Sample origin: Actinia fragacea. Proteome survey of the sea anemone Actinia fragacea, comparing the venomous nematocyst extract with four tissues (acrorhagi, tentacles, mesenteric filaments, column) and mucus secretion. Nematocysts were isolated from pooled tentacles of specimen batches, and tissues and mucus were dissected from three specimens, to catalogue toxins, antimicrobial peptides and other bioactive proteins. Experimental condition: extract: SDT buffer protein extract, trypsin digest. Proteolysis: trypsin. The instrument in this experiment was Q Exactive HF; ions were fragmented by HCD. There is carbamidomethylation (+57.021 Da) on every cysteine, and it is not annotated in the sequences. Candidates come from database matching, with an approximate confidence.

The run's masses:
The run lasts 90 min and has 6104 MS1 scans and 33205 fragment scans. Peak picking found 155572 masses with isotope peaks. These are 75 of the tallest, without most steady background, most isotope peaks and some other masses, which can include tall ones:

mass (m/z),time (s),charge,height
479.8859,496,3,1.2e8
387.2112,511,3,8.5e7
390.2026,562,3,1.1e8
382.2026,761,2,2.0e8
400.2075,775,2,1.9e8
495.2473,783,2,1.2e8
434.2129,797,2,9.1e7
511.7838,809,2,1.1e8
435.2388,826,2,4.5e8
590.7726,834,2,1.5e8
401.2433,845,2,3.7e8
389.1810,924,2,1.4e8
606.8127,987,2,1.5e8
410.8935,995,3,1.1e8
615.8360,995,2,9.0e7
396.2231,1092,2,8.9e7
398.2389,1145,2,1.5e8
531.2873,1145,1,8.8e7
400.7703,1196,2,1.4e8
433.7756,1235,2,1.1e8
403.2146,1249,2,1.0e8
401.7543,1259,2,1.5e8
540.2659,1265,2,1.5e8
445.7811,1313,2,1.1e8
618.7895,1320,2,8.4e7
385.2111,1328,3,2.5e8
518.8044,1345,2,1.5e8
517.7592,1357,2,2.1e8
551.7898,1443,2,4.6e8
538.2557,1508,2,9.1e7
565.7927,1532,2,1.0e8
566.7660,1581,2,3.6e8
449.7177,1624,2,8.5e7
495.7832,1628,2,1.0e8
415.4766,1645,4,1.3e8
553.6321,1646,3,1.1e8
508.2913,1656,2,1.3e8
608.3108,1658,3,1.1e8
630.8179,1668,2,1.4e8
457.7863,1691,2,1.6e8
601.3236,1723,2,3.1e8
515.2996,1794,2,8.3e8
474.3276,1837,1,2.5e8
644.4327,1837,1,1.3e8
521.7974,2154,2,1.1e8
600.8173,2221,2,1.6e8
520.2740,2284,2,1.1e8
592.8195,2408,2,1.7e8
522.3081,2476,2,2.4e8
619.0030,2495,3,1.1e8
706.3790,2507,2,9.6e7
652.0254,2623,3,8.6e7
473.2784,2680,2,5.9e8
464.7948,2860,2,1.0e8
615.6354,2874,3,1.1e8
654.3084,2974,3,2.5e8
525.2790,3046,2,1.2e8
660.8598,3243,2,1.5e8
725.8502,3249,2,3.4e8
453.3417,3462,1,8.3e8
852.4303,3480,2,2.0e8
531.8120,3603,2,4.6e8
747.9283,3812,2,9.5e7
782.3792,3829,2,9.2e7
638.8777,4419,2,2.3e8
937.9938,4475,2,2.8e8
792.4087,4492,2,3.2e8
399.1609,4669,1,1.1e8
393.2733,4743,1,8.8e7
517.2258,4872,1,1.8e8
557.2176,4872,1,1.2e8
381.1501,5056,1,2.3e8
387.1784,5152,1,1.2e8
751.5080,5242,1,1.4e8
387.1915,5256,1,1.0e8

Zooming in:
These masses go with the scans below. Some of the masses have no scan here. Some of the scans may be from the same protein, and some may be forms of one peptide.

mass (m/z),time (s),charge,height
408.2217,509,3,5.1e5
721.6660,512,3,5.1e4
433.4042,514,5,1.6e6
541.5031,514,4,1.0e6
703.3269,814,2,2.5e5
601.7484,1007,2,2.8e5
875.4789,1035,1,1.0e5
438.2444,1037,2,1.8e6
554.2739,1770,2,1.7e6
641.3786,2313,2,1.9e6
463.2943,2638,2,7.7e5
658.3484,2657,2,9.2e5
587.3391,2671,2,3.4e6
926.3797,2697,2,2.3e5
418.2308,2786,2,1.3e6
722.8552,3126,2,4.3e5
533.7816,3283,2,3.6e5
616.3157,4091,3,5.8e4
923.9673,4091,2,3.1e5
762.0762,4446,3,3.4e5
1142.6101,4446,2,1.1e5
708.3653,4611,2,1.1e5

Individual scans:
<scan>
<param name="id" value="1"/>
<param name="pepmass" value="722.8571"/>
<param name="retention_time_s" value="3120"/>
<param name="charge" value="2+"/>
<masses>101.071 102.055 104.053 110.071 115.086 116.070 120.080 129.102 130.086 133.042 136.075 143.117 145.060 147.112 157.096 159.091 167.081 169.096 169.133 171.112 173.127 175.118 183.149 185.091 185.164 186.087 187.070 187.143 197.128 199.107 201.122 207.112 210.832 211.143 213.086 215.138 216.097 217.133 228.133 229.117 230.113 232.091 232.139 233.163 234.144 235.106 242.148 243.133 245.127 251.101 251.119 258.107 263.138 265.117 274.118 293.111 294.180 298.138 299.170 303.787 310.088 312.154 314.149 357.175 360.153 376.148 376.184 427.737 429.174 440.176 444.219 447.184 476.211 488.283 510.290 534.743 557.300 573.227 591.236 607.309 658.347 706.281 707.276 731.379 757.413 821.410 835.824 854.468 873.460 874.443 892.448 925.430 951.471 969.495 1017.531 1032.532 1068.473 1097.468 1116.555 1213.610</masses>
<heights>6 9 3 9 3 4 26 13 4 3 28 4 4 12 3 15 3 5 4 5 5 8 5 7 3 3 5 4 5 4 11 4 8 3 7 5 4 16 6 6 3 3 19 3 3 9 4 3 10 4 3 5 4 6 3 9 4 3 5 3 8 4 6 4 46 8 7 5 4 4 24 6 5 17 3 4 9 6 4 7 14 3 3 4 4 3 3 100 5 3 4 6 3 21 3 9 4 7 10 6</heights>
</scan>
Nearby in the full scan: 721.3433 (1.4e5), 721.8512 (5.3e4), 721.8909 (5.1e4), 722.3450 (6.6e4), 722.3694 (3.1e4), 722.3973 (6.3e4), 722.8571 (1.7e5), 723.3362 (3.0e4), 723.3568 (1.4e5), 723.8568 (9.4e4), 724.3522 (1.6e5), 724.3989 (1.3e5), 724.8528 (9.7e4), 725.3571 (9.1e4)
First choice: SGSPFDPVTLPDGR, 0.99
Ion assignments: y1 +R at 175.118 | y2 +G at 232.139 | y4 +PD at 444.219 | y5 +L at 557.300 | y6 +T at 658.347 | y7 +V at 757.413 | y8 +P at 854.468 | y8(2+) at 427.737 | y9 +D at 969.495 | y10 +F at 1116.555 | y11 +P at 1213.610 | y11(2+) at 607.309 | b2 +SG at 145.060 | b3 +S at 232.091 | b5 +PF at 476.211 | b6 +D at 591.236 | b6-H2O at 573.227 | int(DPV) at 312.154 | int(PFD) at 360.153 | int(SPFD) at 447.184 | immonium F at 120.080

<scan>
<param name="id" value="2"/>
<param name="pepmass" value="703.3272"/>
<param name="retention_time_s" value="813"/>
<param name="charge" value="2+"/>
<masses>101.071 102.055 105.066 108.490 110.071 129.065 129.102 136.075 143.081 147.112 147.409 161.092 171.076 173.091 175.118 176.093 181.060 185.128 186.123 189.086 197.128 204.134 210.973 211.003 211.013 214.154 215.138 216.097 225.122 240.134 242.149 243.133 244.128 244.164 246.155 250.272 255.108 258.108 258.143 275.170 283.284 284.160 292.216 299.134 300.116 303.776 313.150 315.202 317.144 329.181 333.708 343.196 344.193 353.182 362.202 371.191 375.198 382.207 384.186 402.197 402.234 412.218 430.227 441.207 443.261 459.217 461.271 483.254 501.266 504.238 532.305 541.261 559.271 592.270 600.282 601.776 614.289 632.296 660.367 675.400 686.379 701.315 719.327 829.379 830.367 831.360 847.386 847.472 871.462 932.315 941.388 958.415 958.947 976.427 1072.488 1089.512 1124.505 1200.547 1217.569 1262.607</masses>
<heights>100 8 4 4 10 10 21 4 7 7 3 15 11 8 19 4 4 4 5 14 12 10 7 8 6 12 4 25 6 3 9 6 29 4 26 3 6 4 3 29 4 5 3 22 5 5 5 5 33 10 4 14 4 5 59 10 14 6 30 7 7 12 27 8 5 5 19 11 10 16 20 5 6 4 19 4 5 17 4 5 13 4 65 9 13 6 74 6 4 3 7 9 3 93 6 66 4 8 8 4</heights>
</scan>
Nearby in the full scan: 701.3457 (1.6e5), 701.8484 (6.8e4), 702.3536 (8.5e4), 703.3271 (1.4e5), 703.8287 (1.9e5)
First choice: TSQLEQSQEEAR, 0.99
Ion assignments: y1 +R at 175.118 | y2 +A at 246.155 | y3 +E at 375.198 | y4 +E at 504.238 | y5 +Q at 632.296 | y6 +S at 719.327 | y7 +Q at 847.386 | y8 +E at 976.427 | y9 +L at 1089.512 | y10 +Q at 1217.569 | b2 +TS at 189.086 | b3 +Q at 317.144 | b4 +L at 430.227 | b5 +E at 559.271 | y5-H2O at 614.289 | y6-H2O at 701.315 | y7-H2O at 829.379 | y7-NH3 at 830.367 | y8-H2O at 958.415 | y9-NH3 at 1072.488 | y10-NH3 at 1200.547 | y10-H2O(2+) at 600.282 | b2-H2O at 171.076 | b3-H2O at 299.134 | b3-NH3 at 300.116 | b4-H2O at 412.218 | b5-H2O at 541.261 | a2 at 161.092 | a4 at 402.234 | int(QL-CO) at 214.154 | int(LE-CO) at 215.138 | int(SQ) at 216.097 | int(LE-H2O) at 225.122 | int(QL) at 242.149 | int(LE) at 243.133 | int(EQ) at 258.108 | int(SQL) at 329.181 | int(QLE-H2O) at 353.182 | int(QLE) at 371.191 | immonium Q at 101.071 | immonium E at 102.055

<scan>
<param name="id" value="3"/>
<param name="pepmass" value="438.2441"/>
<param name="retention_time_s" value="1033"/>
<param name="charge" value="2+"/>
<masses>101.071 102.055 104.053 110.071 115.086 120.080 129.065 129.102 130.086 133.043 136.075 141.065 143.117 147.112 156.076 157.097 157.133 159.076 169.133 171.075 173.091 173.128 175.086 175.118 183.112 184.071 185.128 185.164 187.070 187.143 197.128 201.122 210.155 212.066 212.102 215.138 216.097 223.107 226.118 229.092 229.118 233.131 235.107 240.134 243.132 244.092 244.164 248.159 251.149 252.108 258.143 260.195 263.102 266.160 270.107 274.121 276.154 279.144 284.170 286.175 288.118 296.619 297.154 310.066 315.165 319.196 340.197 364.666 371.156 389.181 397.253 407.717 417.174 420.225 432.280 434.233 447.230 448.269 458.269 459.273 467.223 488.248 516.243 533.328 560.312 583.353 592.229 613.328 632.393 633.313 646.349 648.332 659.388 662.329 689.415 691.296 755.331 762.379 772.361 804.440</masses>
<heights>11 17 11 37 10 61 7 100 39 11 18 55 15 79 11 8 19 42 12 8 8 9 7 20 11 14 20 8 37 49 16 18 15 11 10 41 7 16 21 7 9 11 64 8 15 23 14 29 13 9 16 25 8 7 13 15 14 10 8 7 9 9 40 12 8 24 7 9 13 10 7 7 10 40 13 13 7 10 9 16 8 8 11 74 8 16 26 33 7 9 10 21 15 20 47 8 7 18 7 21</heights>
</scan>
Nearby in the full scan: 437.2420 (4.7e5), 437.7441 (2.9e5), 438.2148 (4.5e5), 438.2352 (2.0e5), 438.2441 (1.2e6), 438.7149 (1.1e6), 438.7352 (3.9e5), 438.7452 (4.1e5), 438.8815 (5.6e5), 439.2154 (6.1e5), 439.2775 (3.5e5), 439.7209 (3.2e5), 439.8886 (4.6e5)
First choice: ADGVTLATK, 0.99
Ion assignments: y1 +K at 147.112 | y2 +T at 248.159 | y3 +A at 319.196 | y4 +L at 432.280 | y5 +T at 533.328 | y6 +V at 632.393 | y7 +G at 689.415 | y8 +D at 804.440 | b2 +AD at 187.070 | b3 +G at 244.092 | y1-H2O at 129.102 | y1-NH3 at 130.086 | a2 at 159.076 | a3 at 216.097 | int(GVT-H2O) at 240.134 | int(GVT) at 258.143 | int(TLA) at 286.175

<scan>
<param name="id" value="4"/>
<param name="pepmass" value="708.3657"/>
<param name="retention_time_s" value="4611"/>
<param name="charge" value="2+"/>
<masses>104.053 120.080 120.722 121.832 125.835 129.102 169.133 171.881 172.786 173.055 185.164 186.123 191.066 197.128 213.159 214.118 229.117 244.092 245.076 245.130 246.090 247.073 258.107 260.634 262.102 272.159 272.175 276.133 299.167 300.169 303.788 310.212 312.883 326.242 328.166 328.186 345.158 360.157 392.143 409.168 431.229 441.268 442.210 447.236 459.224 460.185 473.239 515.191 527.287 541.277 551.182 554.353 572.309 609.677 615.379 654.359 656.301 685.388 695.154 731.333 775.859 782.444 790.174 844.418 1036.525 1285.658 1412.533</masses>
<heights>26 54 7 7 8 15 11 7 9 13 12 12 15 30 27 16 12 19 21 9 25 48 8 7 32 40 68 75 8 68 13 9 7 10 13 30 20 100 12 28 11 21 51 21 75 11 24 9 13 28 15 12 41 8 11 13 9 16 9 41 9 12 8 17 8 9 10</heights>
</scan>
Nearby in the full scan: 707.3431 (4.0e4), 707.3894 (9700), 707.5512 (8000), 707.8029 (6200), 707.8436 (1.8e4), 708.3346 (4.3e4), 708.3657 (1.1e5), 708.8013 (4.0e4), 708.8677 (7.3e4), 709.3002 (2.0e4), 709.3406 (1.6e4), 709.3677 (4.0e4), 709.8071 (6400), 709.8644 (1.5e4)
First choice: MDIVILPVMNVDG, 0.99
Ion assignments: y2 +DG at 191.066 | y7 at 731.333 | y8 +L at 844.418 | b2 +MD at 247.073 | b3 +I at 360.157 | b4 +V at 459.224 | b5 +I at 572.309 | b6 +L at 685.388 | b7 +P at 782.444 | y2-H2O at 173.055 | a4 at 431.229 | int(LPV) at 310.212 | int(IVI) at 326.242 | int(PVM) at 328.166 | int(DIV) at 328.186 | int(VMN) at 345.158 | int(DIVI) at 441.268 | int(PVMN) at 442.210 | int(MNVD) at 460.185 | int(PVMNV) at 541.277 | int(PVMNVD) at 656.301 | immonium M at 104.053

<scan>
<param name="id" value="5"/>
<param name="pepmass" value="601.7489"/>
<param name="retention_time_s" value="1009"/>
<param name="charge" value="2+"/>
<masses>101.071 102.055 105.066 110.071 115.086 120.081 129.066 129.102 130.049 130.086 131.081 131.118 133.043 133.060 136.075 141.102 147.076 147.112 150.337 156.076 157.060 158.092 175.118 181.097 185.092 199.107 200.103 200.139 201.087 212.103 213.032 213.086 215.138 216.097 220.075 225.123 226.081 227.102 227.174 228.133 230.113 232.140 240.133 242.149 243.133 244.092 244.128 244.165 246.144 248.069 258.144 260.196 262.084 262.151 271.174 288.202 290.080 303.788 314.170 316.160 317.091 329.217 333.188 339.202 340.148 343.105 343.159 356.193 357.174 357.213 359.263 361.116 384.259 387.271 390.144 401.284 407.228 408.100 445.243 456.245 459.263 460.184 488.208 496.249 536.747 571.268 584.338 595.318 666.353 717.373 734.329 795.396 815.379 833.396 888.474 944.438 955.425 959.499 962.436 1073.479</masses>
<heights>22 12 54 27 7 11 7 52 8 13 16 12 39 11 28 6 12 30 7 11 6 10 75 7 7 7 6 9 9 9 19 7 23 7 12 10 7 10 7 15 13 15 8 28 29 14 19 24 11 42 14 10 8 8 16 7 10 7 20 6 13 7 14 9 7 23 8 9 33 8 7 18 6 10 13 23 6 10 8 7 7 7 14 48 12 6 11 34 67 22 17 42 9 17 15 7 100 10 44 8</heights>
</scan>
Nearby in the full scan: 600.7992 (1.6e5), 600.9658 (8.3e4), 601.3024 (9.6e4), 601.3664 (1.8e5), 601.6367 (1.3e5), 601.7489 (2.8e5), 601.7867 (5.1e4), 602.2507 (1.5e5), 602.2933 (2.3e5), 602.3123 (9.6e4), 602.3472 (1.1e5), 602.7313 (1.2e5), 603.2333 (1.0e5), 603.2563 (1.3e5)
First choice: SCCEAVYTGR, 0.99
Ion assignments: y1 +R at 175.118 | y2 +G at 232.140 | y3 +T at 333.188 | y4 +Y at 496.249 | y5 +V at 595.318 | y6 +A at 666.353 | y7 +E at 795.396 | y8 +C at 955.425 | b2 +SC at 248.069 | b3 +C at 408.100 | y1-NH3 at 158.092 | y3-NH3 at 316.160 | a2 at 220.075 | int(CEA-H2O) at 343.105 | int(CEA) at 361.116 | int(CEAV) at 460.184 | immonium E at 102.055 | immonium C(cam) at 133.043 | immonium Y at 136.075

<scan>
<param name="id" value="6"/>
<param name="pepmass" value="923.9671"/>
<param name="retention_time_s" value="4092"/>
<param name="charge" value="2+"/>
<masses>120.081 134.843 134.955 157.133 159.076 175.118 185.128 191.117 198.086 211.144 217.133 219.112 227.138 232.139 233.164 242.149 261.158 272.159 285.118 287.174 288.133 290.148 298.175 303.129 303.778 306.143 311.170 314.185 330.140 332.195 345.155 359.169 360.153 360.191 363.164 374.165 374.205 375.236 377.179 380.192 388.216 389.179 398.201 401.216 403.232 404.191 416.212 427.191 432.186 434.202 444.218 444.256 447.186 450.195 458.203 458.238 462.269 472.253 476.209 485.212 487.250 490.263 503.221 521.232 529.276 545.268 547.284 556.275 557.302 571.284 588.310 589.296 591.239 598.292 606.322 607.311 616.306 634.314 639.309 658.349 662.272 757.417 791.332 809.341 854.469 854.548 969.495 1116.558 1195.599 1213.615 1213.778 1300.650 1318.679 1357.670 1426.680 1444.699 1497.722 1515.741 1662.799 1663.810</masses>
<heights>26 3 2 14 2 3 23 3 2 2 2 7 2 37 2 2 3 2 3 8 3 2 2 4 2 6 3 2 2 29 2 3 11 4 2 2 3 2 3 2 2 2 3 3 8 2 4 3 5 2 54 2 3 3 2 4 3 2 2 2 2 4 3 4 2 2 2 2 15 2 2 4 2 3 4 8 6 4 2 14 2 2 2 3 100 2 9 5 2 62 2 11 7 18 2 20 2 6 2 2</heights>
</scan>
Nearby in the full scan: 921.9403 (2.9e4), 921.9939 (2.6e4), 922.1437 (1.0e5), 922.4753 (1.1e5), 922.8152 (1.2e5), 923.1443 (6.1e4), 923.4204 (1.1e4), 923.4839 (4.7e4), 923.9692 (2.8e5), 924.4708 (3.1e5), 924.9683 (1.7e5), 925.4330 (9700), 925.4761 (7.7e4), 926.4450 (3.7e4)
Compared with scan 1, the neutral mass is about 402.22 Da heavier. Recurring here: that scan's y5, y6, y7, y8, y9, y10, y11 and y11(2+). Moved by the same mass: that scan's b2 to 547.284 (b6 here), b3 to 634.314 (b7 here).
First choice: AIFASGSPFDPVTLPDGR, 0.99
Ion assignments: y1 +R at 175.118 | y2 +G at 232.139 | y4 +PD at 444.218 | y5 +L at 557.302 | y6 +T at 658.349 | y7 +V at 757.417 | y8 +P at 854.469 | y9 +D at 969.495 | y10 +F at 1116.558 | y11 +P at 1213.615 | y11(2+) at 607.311 | y12 +S at 1300.650 | y13 +G at 1357.670 | y14 +S at 1444.699 | y15 +A at 1515.741 | y16 +F at 1662.799 | b2 +AI at 185.128 | b3 +F at 332.195 | b4 +A at 403.232 | b5 +S at 490.263 | b6 +G at 547.284 | b7 +S at 634.314 | y3-NH3 at 330.140 | y4-NH3 at 427.191 | y11-H2O at 1195.599 | y14-H2O at 1426.680 | y15-H2O at 1497.722 | b3-H2O at 314.185 | b5-H2O at 472.253 | b6-H2O at 529.276 | b7-H2O at 616.306 | a2 at 157.133 | a4 at 375.236 | a5 at 462.269 | a7 at 606.322 | int(AS) at 159.076 | int(FA-CO) at 191.117 | int(LP) at 211.144 | int(FA) at 219.112 | int(IF-CO) at 233.164 | int(IF) at 261.158 | int(FAS-H2O) at 288.133 | int(PVT) at 298.175 | int(ASGS) at 303.129 | int(FAS) at 306.143 | int(PFD) at 360.153 | int(FASG) at 363.164 | int(GSPF) at 389.179 | int(SPFD) at 447.186 | int(PFDPV) at 556.275 | immonium F at 120.081 | y16 iso1 at 1663.810

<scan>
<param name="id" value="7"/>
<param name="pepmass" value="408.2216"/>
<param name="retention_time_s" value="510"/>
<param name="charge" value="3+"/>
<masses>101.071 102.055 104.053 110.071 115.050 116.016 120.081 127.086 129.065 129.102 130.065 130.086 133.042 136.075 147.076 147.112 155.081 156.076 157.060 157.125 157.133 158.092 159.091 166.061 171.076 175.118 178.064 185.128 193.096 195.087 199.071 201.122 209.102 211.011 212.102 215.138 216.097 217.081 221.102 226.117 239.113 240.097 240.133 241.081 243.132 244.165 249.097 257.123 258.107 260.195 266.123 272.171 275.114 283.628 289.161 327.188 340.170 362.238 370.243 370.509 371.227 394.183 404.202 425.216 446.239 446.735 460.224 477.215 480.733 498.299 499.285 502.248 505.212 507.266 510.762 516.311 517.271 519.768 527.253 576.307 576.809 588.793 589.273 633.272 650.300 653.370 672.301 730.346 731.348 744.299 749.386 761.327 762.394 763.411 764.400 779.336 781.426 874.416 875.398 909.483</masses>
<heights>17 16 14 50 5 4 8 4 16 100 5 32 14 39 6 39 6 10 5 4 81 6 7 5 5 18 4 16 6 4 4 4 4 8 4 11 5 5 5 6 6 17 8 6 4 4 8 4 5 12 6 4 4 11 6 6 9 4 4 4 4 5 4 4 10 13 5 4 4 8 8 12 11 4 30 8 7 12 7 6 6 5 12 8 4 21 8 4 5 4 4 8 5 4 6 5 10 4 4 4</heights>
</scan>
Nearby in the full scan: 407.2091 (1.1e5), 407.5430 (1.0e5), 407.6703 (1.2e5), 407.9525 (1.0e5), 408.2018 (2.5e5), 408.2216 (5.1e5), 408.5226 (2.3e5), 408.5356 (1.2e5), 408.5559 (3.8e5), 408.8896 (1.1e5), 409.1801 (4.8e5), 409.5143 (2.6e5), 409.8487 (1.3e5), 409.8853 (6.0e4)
First choice: ALEQQHQQLK, 0.99
Ion assignments: y1 +K at 147.112 | y2 +L at 260.195 | y4 +QQ at 516.311 | y5 +H at 653.370 | y5(2+) at 327.188 | y6 +Q at 781.426 | y7 +Q at 909.483 | y8(2+) +E at 519.768 | y9(2+) +L at 576.307 | b2 +AL at 185.128 | y1-H2O at 129.102 | y1-NH3 at 130.086 | y3-H2O at 370.243 | y3-NH3 at 371.227 | y4-H2O at 498.299 | y4-NH3 at 499.285 | y6-NH3 at 764.400 | y7-NH3(2+) at 446.735 | y8-H2O(2+) at 510.762 | a2 at 157.133 | int(QQH) at 394.183 | int(HQQL) at 507.266 | immonium Q at 101.071 | immonium E at 102.055 | immonium H at 110.071 | y9(2+) iso1 at 576.809

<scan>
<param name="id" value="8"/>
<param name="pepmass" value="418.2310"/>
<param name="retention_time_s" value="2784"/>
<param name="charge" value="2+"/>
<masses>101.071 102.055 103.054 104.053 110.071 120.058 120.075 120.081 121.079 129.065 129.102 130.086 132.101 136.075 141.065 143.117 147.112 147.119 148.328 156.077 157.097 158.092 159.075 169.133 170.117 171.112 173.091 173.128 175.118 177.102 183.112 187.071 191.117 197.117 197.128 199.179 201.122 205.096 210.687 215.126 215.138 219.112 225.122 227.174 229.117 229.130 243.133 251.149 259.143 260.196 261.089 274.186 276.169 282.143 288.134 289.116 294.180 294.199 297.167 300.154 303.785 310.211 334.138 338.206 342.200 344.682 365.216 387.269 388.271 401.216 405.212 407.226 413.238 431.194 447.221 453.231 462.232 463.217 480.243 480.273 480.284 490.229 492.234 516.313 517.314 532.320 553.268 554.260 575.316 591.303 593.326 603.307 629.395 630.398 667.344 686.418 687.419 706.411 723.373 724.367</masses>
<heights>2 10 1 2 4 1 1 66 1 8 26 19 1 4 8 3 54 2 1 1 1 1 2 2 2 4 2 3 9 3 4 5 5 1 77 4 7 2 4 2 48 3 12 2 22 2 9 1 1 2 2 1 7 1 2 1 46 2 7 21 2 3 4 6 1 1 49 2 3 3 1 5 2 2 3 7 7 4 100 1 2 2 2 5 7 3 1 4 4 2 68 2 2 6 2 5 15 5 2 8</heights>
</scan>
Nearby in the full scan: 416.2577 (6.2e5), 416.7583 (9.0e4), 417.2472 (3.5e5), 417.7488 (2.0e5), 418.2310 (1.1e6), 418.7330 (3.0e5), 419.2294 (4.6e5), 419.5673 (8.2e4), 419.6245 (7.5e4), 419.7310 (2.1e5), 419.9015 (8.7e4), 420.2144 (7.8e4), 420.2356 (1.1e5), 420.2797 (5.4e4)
First choice: none found

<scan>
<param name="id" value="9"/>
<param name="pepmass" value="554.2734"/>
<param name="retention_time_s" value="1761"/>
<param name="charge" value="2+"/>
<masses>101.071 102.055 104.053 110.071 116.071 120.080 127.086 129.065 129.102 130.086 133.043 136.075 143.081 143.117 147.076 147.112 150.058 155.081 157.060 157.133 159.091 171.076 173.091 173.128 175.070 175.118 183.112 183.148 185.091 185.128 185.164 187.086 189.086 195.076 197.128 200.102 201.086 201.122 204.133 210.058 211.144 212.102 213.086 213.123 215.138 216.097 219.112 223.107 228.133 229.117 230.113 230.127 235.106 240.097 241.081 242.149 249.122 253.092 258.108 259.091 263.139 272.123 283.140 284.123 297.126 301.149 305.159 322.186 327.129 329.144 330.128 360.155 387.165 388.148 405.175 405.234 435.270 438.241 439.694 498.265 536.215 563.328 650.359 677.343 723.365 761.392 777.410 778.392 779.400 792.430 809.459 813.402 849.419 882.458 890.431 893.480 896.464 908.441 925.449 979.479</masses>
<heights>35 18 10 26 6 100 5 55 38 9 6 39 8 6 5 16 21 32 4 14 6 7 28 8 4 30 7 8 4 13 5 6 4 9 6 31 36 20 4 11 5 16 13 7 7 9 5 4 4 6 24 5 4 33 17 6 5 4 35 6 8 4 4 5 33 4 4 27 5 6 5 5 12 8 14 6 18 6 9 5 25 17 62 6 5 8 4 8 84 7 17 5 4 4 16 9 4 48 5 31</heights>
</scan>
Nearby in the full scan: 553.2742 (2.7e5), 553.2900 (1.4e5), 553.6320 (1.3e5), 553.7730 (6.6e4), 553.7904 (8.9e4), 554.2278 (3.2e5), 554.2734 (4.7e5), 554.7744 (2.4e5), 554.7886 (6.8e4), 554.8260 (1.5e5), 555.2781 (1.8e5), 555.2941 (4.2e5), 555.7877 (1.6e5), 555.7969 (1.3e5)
First choice: GAAEESQLFR, 0.99
Ion assignments: y1 +R at 175.118 | y2 +F at 322.186 | y3 +L at 435.270 | y4 +Q at 563.328 | y5 +S at 650.359 | y6 +E at 779.400 | y7 +E at 908.441 | y8 +A at 979.479 | b2 +GA at 129.065 | b3 +A at 200.102 | b4 +E at 329.144 | y2-NH3 at 305.159 | y6-H2O at 761.392 | y7-H2O at 890.431 | a2 at 101.071 | a4 at 301.149 | int(AAE) at 272.123 | int(AEE) at 330.128 | immonium E at 102.055 | immonium F at 120.080

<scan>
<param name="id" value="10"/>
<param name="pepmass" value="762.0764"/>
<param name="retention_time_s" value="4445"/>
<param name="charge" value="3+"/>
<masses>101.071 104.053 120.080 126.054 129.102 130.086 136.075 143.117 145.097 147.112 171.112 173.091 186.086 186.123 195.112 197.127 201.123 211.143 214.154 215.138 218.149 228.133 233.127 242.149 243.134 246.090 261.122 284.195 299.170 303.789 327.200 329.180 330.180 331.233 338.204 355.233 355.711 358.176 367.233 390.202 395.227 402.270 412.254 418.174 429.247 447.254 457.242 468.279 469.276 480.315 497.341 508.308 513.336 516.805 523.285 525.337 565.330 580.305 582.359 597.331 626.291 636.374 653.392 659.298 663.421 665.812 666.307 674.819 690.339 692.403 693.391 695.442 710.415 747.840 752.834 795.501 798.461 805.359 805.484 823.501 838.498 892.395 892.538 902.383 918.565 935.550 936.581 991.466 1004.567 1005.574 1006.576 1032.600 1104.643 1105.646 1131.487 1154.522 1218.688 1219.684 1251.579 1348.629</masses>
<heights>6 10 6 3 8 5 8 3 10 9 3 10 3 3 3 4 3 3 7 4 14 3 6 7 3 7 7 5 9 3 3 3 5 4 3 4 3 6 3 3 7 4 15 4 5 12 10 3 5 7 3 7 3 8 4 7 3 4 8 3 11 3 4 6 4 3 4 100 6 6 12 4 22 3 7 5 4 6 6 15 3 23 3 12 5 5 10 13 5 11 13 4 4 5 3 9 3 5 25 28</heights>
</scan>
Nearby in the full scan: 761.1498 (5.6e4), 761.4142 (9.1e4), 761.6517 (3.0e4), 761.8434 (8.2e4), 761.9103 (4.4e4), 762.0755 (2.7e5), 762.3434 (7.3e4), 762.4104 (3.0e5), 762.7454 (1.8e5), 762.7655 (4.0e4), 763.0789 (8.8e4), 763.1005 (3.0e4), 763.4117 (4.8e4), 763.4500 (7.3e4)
First choice: QILGIQGLLPPYVSDQDTQAK, 0.99
Ion assignments: y1 +K at 147.112 | y2 +A at 218.149 | y4 +TQ at 447.254 | y6 +QD at 690.339 | y7 +D at 805.359 | y8 +S at 892.395 | y9 +V at 991.466 | y10 +Y at 1154.522 | y11 +P at 1251.579 | y11(2+) at 626.291 | y12 +P at 1348.629 | y12(2+) at 674.819 | b2 +QI at 242.149 | b3 +L at 355.233 | b4 +G at 412.254 | b5 +I at 525.337 | b6 +Q at 653.392 | b7 +G at 710.415 | b8 +L at 823.501 | b9 +L at 936.581 | y1-H2O at 129.102 | y1-NH3 at 130.086 | y2-NH3 at 201.123 | y3-NH3 at 329.180 | y4-H2O at 429.247 | y12-H2O(2+) at 665.812 | y12-NH3(2+) at 666.307 | b3-NH3 at 338.204 | b4-NH3 at 395.227 | b5-NH3 at 508.308 | b6-NH3 at 636.374 | b7-H2O at 692.403 | b7-NH3 at 693.391 | b8-H2O at 805.484 | b9-H2O at 918.565 | a1 at 101.071 | a2 at 214.154 | a5 at 497.341 | a8 at 795.501 | int(LG-CO) at 143.117 | int(LG) at 171.112 | int(QG) at 186.086 | int(PP) at 195.112 | int(LP) at 211.143 | int(PY-CO) at 233.127 | int(PY) at 261.122 | int(ILG) at 284.195 | int(GIQ) at 299.170 | int(PPY) at 358.176 | int(PPYV) at 457.242 | int(PPYVSD) at 659.298 | immonium Y at 136.075

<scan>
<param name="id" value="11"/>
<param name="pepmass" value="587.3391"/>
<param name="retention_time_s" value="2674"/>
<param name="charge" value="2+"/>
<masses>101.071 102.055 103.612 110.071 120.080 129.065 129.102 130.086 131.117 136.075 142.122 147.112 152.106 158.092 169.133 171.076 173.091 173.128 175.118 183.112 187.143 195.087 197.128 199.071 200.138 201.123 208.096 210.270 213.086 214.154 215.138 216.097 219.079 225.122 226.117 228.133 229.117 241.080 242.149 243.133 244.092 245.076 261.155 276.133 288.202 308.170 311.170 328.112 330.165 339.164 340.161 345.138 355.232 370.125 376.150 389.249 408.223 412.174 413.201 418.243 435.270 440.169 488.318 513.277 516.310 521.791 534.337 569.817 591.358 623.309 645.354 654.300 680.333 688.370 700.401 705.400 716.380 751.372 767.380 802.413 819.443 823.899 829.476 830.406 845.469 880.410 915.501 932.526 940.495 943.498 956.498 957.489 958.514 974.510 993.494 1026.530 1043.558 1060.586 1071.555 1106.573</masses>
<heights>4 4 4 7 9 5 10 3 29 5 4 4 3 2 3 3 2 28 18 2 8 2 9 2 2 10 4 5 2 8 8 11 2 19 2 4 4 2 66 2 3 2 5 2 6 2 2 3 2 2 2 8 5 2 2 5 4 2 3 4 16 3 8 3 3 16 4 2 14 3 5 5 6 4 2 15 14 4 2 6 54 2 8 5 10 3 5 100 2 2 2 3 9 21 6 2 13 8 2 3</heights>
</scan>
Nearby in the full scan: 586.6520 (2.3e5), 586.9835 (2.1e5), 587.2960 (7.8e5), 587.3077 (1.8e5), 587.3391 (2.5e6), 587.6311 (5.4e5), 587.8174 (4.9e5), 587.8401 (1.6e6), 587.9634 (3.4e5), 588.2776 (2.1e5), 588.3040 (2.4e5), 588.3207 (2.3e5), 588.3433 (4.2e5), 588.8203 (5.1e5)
First choice: IQINNGVFIR, 0.99
Ion assignments: y1 +R at 175.118 | y2 +I at 288.202 | y3 +F at 435.270 | y4 +V at 534.337 | y5 +G at 591.358 | y6 +N at 705.400 | y7 +N at 819.443 | y8 +I at 932.526 | y9 +Q at 1060.586 | b2 +IQ at 242.149 | b3 +I at 355.232 | y1-NH3 at 158.092 | y3-NH3 at 418.243 | y6-NH3 at 688.370 | y7-NH3 at 802.413 | y8-NH3 at 915.501 | y9-NH3 at 1043.558 | b2-NH3 at 225.122 | b6-NH3 at 623.309 | a2 at 214.154 | int(IN-CO) at 200.138 | int(IN) at 228.133 | immonium Q at 101.071 | immonium F at 120.080

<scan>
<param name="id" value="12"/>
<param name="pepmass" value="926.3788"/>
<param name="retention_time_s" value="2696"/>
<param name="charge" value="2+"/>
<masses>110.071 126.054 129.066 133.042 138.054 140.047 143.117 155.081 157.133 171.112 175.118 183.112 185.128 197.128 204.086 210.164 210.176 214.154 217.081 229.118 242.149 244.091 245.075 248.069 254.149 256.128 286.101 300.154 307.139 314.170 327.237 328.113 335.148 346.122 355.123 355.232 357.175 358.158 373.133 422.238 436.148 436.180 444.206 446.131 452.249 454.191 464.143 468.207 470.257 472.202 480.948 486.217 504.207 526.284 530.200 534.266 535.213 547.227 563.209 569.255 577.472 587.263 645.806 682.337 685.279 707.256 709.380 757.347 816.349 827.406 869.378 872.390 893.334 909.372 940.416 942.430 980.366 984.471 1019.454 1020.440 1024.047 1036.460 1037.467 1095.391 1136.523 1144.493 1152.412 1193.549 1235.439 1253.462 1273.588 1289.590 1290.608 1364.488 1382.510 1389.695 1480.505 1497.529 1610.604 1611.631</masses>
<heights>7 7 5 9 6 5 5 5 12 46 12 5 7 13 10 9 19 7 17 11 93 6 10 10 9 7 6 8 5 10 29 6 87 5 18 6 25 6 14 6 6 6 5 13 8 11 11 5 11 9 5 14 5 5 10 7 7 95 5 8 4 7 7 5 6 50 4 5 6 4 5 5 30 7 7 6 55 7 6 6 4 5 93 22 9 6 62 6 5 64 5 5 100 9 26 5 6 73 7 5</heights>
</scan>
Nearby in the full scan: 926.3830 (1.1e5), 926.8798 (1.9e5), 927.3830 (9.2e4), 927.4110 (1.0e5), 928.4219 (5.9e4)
First choice: IGAIDETGDSWCPDCR, 0.99
Ion assignments: y1 +R at 175.118 | y2 +C at 335.148 | y4 +PD at 547.227 | y5 +C at 707.256 | y6 +W at 893.334 | y7 +S at 980.366 | y8 +D at 1095.391 | y9 +G at 1152.412 | y10 +T at 1253.462 | y11 +E at 1382.510 | y12 +D at 1497.529 | y13 +I at 1610.604 | b2 +IG at 171.112 | b3 +A at 242.149 | b4 +I at 355.232 | b5 +D at 470.257 | b9 at 872.390 | y4-NH3 at 530.200 | y11-H2O at 1364.488 | y12-NH3 at 1480.505 | b5-H2O at 452.249 | b7-H2O at 682.337 | a2 at 143.117 | a3 at 214.154 | a4 at 327.237 | int(GA) at 129.066 | int(AI-CO) at 157.133 | int(AI) at 185.128 | int(DE-CO) at 217.081 | int(ID) at 229.118 | int(DE) at 245.075 | int(AID) at 300.154 | int(DET-H2O) at 328.113 | int(DET) at 346.122 | int(GAID) at 357.175 | int(IDE) at 358.158 | immonium C(cam) at 133.042

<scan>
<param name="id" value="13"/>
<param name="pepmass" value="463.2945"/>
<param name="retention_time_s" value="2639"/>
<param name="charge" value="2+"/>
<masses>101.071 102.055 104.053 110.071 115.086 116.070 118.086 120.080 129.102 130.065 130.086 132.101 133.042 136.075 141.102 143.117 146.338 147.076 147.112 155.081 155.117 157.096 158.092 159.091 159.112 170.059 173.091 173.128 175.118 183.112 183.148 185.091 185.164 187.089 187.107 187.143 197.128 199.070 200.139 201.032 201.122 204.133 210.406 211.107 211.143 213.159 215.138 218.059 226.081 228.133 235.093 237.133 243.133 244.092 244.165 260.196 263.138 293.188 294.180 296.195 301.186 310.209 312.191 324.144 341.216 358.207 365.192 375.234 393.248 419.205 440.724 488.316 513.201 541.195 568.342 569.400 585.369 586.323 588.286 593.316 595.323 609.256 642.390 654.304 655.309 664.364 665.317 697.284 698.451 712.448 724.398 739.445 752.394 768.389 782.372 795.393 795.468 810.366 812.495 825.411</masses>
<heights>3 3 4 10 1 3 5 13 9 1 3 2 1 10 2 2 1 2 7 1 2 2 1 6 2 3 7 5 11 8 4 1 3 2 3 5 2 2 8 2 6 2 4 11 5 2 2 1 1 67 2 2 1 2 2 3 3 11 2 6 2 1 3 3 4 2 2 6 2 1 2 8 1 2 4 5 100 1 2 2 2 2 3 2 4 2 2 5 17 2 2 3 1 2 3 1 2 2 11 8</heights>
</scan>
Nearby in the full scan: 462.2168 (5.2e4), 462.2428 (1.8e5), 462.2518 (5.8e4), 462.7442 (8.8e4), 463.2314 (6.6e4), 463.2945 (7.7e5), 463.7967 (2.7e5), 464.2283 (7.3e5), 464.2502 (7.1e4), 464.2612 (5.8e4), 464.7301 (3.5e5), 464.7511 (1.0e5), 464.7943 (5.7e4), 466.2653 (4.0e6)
First choice: INIPITVR, 0.99
Ion assignments: y1 +R at 175.118 | y3 +TV at 375.234 | y4 +I at 488.316 | y5 +P at 585.369 | y5(2+) at 293.188 | y6 +I at 698.451 | y7 +N at 812.495 | b2 +IN at 228.133 | b3 +I at 341.216 | y1-NH3 at 158.092 | y3-NH3 at 358.207 | y5-NH3 at 568.342 | y7-NH3 at 795.468 | b2-NH3 at 211.107 | a2 at 200.139 | int(TV-CO) at 173.128 | int(TV-H2O) at 183.112 | int(IP-CO) at 183.148 | int(IT-CO) at 187.143 | int(IT-H2O) at 197.128 | int(TV) at 201.122 | int(IP) at 211.143 | int(IT) at 215.138 | int(PIT-H2O) at 294.180 | int(PIT) at 312.191

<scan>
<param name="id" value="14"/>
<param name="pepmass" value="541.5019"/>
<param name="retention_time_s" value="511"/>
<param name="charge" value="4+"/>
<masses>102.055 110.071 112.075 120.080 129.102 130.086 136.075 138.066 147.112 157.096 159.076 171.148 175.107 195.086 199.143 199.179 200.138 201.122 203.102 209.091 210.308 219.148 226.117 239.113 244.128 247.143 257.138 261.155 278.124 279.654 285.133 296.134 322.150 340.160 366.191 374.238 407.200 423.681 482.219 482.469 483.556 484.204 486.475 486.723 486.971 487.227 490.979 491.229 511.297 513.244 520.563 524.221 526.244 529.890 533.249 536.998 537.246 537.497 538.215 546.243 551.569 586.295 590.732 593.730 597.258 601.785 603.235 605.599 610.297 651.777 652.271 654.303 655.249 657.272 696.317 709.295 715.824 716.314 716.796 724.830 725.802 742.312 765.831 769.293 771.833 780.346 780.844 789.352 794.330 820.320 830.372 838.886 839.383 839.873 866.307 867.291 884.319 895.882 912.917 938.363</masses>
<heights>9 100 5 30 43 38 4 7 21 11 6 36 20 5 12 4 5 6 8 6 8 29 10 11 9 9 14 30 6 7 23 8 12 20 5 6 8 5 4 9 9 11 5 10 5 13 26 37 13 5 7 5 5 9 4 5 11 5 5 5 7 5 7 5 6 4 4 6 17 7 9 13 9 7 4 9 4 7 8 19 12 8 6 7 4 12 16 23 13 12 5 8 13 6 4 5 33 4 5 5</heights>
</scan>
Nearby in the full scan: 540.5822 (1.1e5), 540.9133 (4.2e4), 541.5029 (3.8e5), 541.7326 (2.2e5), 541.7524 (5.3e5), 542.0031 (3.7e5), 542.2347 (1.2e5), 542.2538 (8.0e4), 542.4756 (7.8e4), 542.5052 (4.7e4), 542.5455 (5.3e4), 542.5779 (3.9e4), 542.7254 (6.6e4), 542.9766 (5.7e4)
First choice: TTHFVEGGDHGNREDHINK, 0.99
Ion assignments: y1 +K at 147.112 | y2 +N at 261.155 | y3 +I at 374.238 | y4 +H at 511.297 | y10(2+) at 610.297 | y10(3+) at 407.200 | y12(2+) +GD at 696.317 | y13(2+) +G at 724.830 | y13(3+) at 483.556 | y14(2+) +E at 789.352 | y15(2+) +V at 838.886 | y17(3+) +HF at 654.303 | y17(4+) at 490.979 | b2 +TT at 203.102 | b3 +H at 340.160 | b4 +F at 487.227 | b5 +V at 586.295 | b15(3+) at 551.569 | b16(3+) +H at 597.258 | y1-H2O at 129.102 | y1-NH3 at 130.086 | y2-NH3 at 244.128 | y9-NH3(2+) at 533.249 | y10-NH3(2+) at 601.785 | y13-H2O(2+) at 715.824 | y13-NH3(2+) at 716.314 | y14-H2O(2+) at 780.346 | y14-NH3(2+) at 780.844 | y15-NH3(2+) at 830.372 | b3-H2O at 322.150 | a2 at 175.107 | p-H2O(4+) at 536.998 | p-NH3(4+) at 537.246 | int(HG) at 195.086 | int(FV-CO) at 219.148 | int(TH) at 239.113 | int(FV) at 247.143 | int(HF-CO) at 257.138 | int(HF) at 285.133 | int(HFVE) at 513.244 | immonium E at 102.055 | immonium H at 110.071 | immonium F at 120.080 | y17(4+) iso1 at 491.229 | p-NH3(4+) iso1 at 537.497 | y15(2+) iso1 at 839.383

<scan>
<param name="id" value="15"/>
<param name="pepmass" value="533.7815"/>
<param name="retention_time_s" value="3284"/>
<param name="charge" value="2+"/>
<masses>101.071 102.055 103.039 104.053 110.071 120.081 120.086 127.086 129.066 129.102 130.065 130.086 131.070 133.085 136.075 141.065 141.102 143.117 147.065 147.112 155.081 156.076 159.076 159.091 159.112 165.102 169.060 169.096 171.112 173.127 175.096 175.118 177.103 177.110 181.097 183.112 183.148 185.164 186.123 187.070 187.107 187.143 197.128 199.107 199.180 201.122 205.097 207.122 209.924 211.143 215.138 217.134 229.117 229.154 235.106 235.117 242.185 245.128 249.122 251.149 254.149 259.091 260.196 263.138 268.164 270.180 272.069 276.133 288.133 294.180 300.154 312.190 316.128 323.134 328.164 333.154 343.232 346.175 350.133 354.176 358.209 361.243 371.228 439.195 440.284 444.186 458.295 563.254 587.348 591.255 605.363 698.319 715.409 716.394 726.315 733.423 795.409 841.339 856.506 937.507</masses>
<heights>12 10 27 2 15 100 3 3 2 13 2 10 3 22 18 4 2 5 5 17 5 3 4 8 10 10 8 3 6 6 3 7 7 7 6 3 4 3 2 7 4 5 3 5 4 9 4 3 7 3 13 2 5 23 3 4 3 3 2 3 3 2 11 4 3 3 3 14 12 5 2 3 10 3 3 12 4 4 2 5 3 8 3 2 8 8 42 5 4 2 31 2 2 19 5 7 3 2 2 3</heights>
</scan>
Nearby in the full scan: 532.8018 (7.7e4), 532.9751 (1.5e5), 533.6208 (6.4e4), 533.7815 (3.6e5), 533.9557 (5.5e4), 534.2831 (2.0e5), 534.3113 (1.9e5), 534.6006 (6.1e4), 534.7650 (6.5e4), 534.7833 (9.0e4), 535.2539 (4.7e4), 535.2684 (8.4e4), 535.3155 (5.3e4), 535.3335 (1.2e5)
First choice: EGFQFPTLK, 0.99
Ion assignments: y1 +K at 147.112 | y2 +L at 260.196 | y3 +T at 361.243 | y4 +P at 458.295 | y5 +F at 605.363 | y6 +Q at 733.423 | y8 +GF at 937.507 | b2 +EG at 187.070 | y1-H2O at 129.102 | y1-NH3 at 130.086 | y2-H2O at 242.185 | y3-H2O at 343.232 | y4-H2O at 440.284 | y5-H2O at 587.348 | y5-H2O(2+) at 294.180 | y6-H2O at 715.409 | y6-NH3 at 716.394 | y6-H2O(2+) at 358.209 | b2-H2O at 169.060 | b3-H2O at 316.128 | b4-H2O at 444.186 | b5-H2O at 591.255 | a1 at 102.055 | a2 at 159.076 | int(PT-CO) at 171.112 | int(GF-CO) at 177.103 | int(PT-H2O) at 181.097 | int(TL-CO) at 187.143 | int(TL-H2O) at 197.128 | int(PT) at 199.107 | int(GF) at 205.097 | int(TL) at 215.138 | int(FP-CO) at 217.134 | int(FP) at 245.128 | int(FQ) at 276.133 | int(PTL) at 312.190 | int(FPT-H2O) at 328.164 | int(GFQ) at 333.154 | int(FPT) at 346.175 | immonium Q at 101.071 | immonium F at 120.081

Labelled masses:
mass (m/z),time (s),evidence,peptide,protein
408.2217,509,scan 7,ALEQQHQQLK,Hepatocyte growth factor-regulated tyrosine kinase substrate (A0A6P8ID85)
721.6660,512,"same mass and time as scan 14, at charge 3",TTHFVEGGDHGNREDHINK,Large ribosomal subunit protein uL30 (A0A6P8I9H4)
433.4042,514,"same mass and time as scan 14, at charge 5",TTHFVEGGDHGNREDHINK,Large ribosomal subunit protein uL30 (A0A6P8I9H4)
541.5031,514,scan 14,TTHFVEGGDHGNREDHINK,Large ribosomal subunit protein uL30 (A0A6P8I9H4)
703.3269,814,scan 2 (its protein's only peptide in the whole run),TSQLEQSQEEAR,Cilia- and flagella-associated protein 57 (A0A6P8H5E4) (rests on one peptide)
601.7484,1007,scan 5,SCCEAVYTGR,Carboxypeptidase B-like (A0A6P8IEI9)
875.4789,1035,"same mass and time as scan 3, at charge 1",ADGVTLATK,Probable caffeoyl-CoA O-methyltransferase 1 (A0A6P8H3R2)
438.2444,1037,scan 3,ADGVTLATK,Probable caffeoyl-CoA O-methyltransferase 1 (A0A6P8H3R2)
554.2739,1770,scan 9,GAAEESQLFR,Probable caffeoyl-CoA O-methyltransferase 1 (A0A6P8H3R2)
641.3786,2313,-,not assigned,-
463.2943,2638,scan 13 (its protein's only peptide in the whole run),INIPITVR,DNA replication licensing factor MCM5 (A0A6P8H3U6) (rests on one peptide)
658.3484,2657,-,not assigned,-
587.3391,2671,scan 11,IQINNGVFIR,Large ribosomal subunit protein uL30 (A0A6P8I9H4)
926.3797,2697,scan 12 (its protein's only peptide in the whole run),IGAIDETGDSWCPDCR,Thioredoxin domain-containing protein 17 (A0A6P8H8U9) (rests on one peptide)
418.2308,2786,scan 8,not assigned,-
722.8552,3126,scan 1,SGSPFDPVTLPDGR,Malic enzyme (A0A6P8ISW7)
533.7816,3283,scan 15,EGFQFPTLK,Hepatocyte growth factor-regulated tyrosine kinase substrate (A0A6P8ID85)
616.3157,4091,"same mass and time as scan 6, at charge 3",AIFASGSPFDPVTLPDGR,Malic enzyme (A0A6P8ISW7)
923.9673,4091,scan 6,AIFASGSPFDPVTLPDGR,Malic enzyme (A0A6P8ISW7)
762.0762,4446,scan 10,QILGIQGLLPPYVSDQDTQAK,Malic enzyme (A0A6P8ISW7)
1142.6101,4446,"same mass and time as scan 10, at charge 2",QILGIQGLLPPYVSDQDTQAK,Malic enzyme (A0A6P8ISW7)
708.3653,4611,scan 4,MDIVILPVMNVDG,Carboxypeptidase B-like (A0A6P8IEI9)

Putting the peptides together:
- Scans 1, 6 and 10: 3 peptides of Malic enzyme (LOC116304475, A0A6P8ISW7, Actinia tenebrosa). These scans cover residues 83-103 and 477-494 of its 616 residues.
- Scans 3 and 9: 2 peptides of Probable caffeoyl-CoA O-methyltransferase 1 (LOC116287643, A0A6P8H3R2, Actinia tenebrosa). These scans cover residues 87-96 and 256-264 of its 265 residues.
- Scans 4 and 5: 2 peptides of Carboxypeptidase B-like (LOC116299718, A0A6P8IEI9, Actinia tenebrosa). These scans cover residues 118-130 and 267-276 of its 330 residues.
- Scans 7 and 15: 2 peptides of Hepatocyte growth factor-regulated tyrosine kinase substrate (LOC116299512, A0A6P8ID85, Actinia tenebrosa). These scans cover residues 139-147 and 534-543 of its 897 residues.
- Scans 11 and 14: 2 peptides of Large ribosomal subunit protein uL30 (LOC116297251, A0A6P8I9H4, Actinia tenebrosa). These scans cover residues 112-121 and 221-239 of its 245 residues.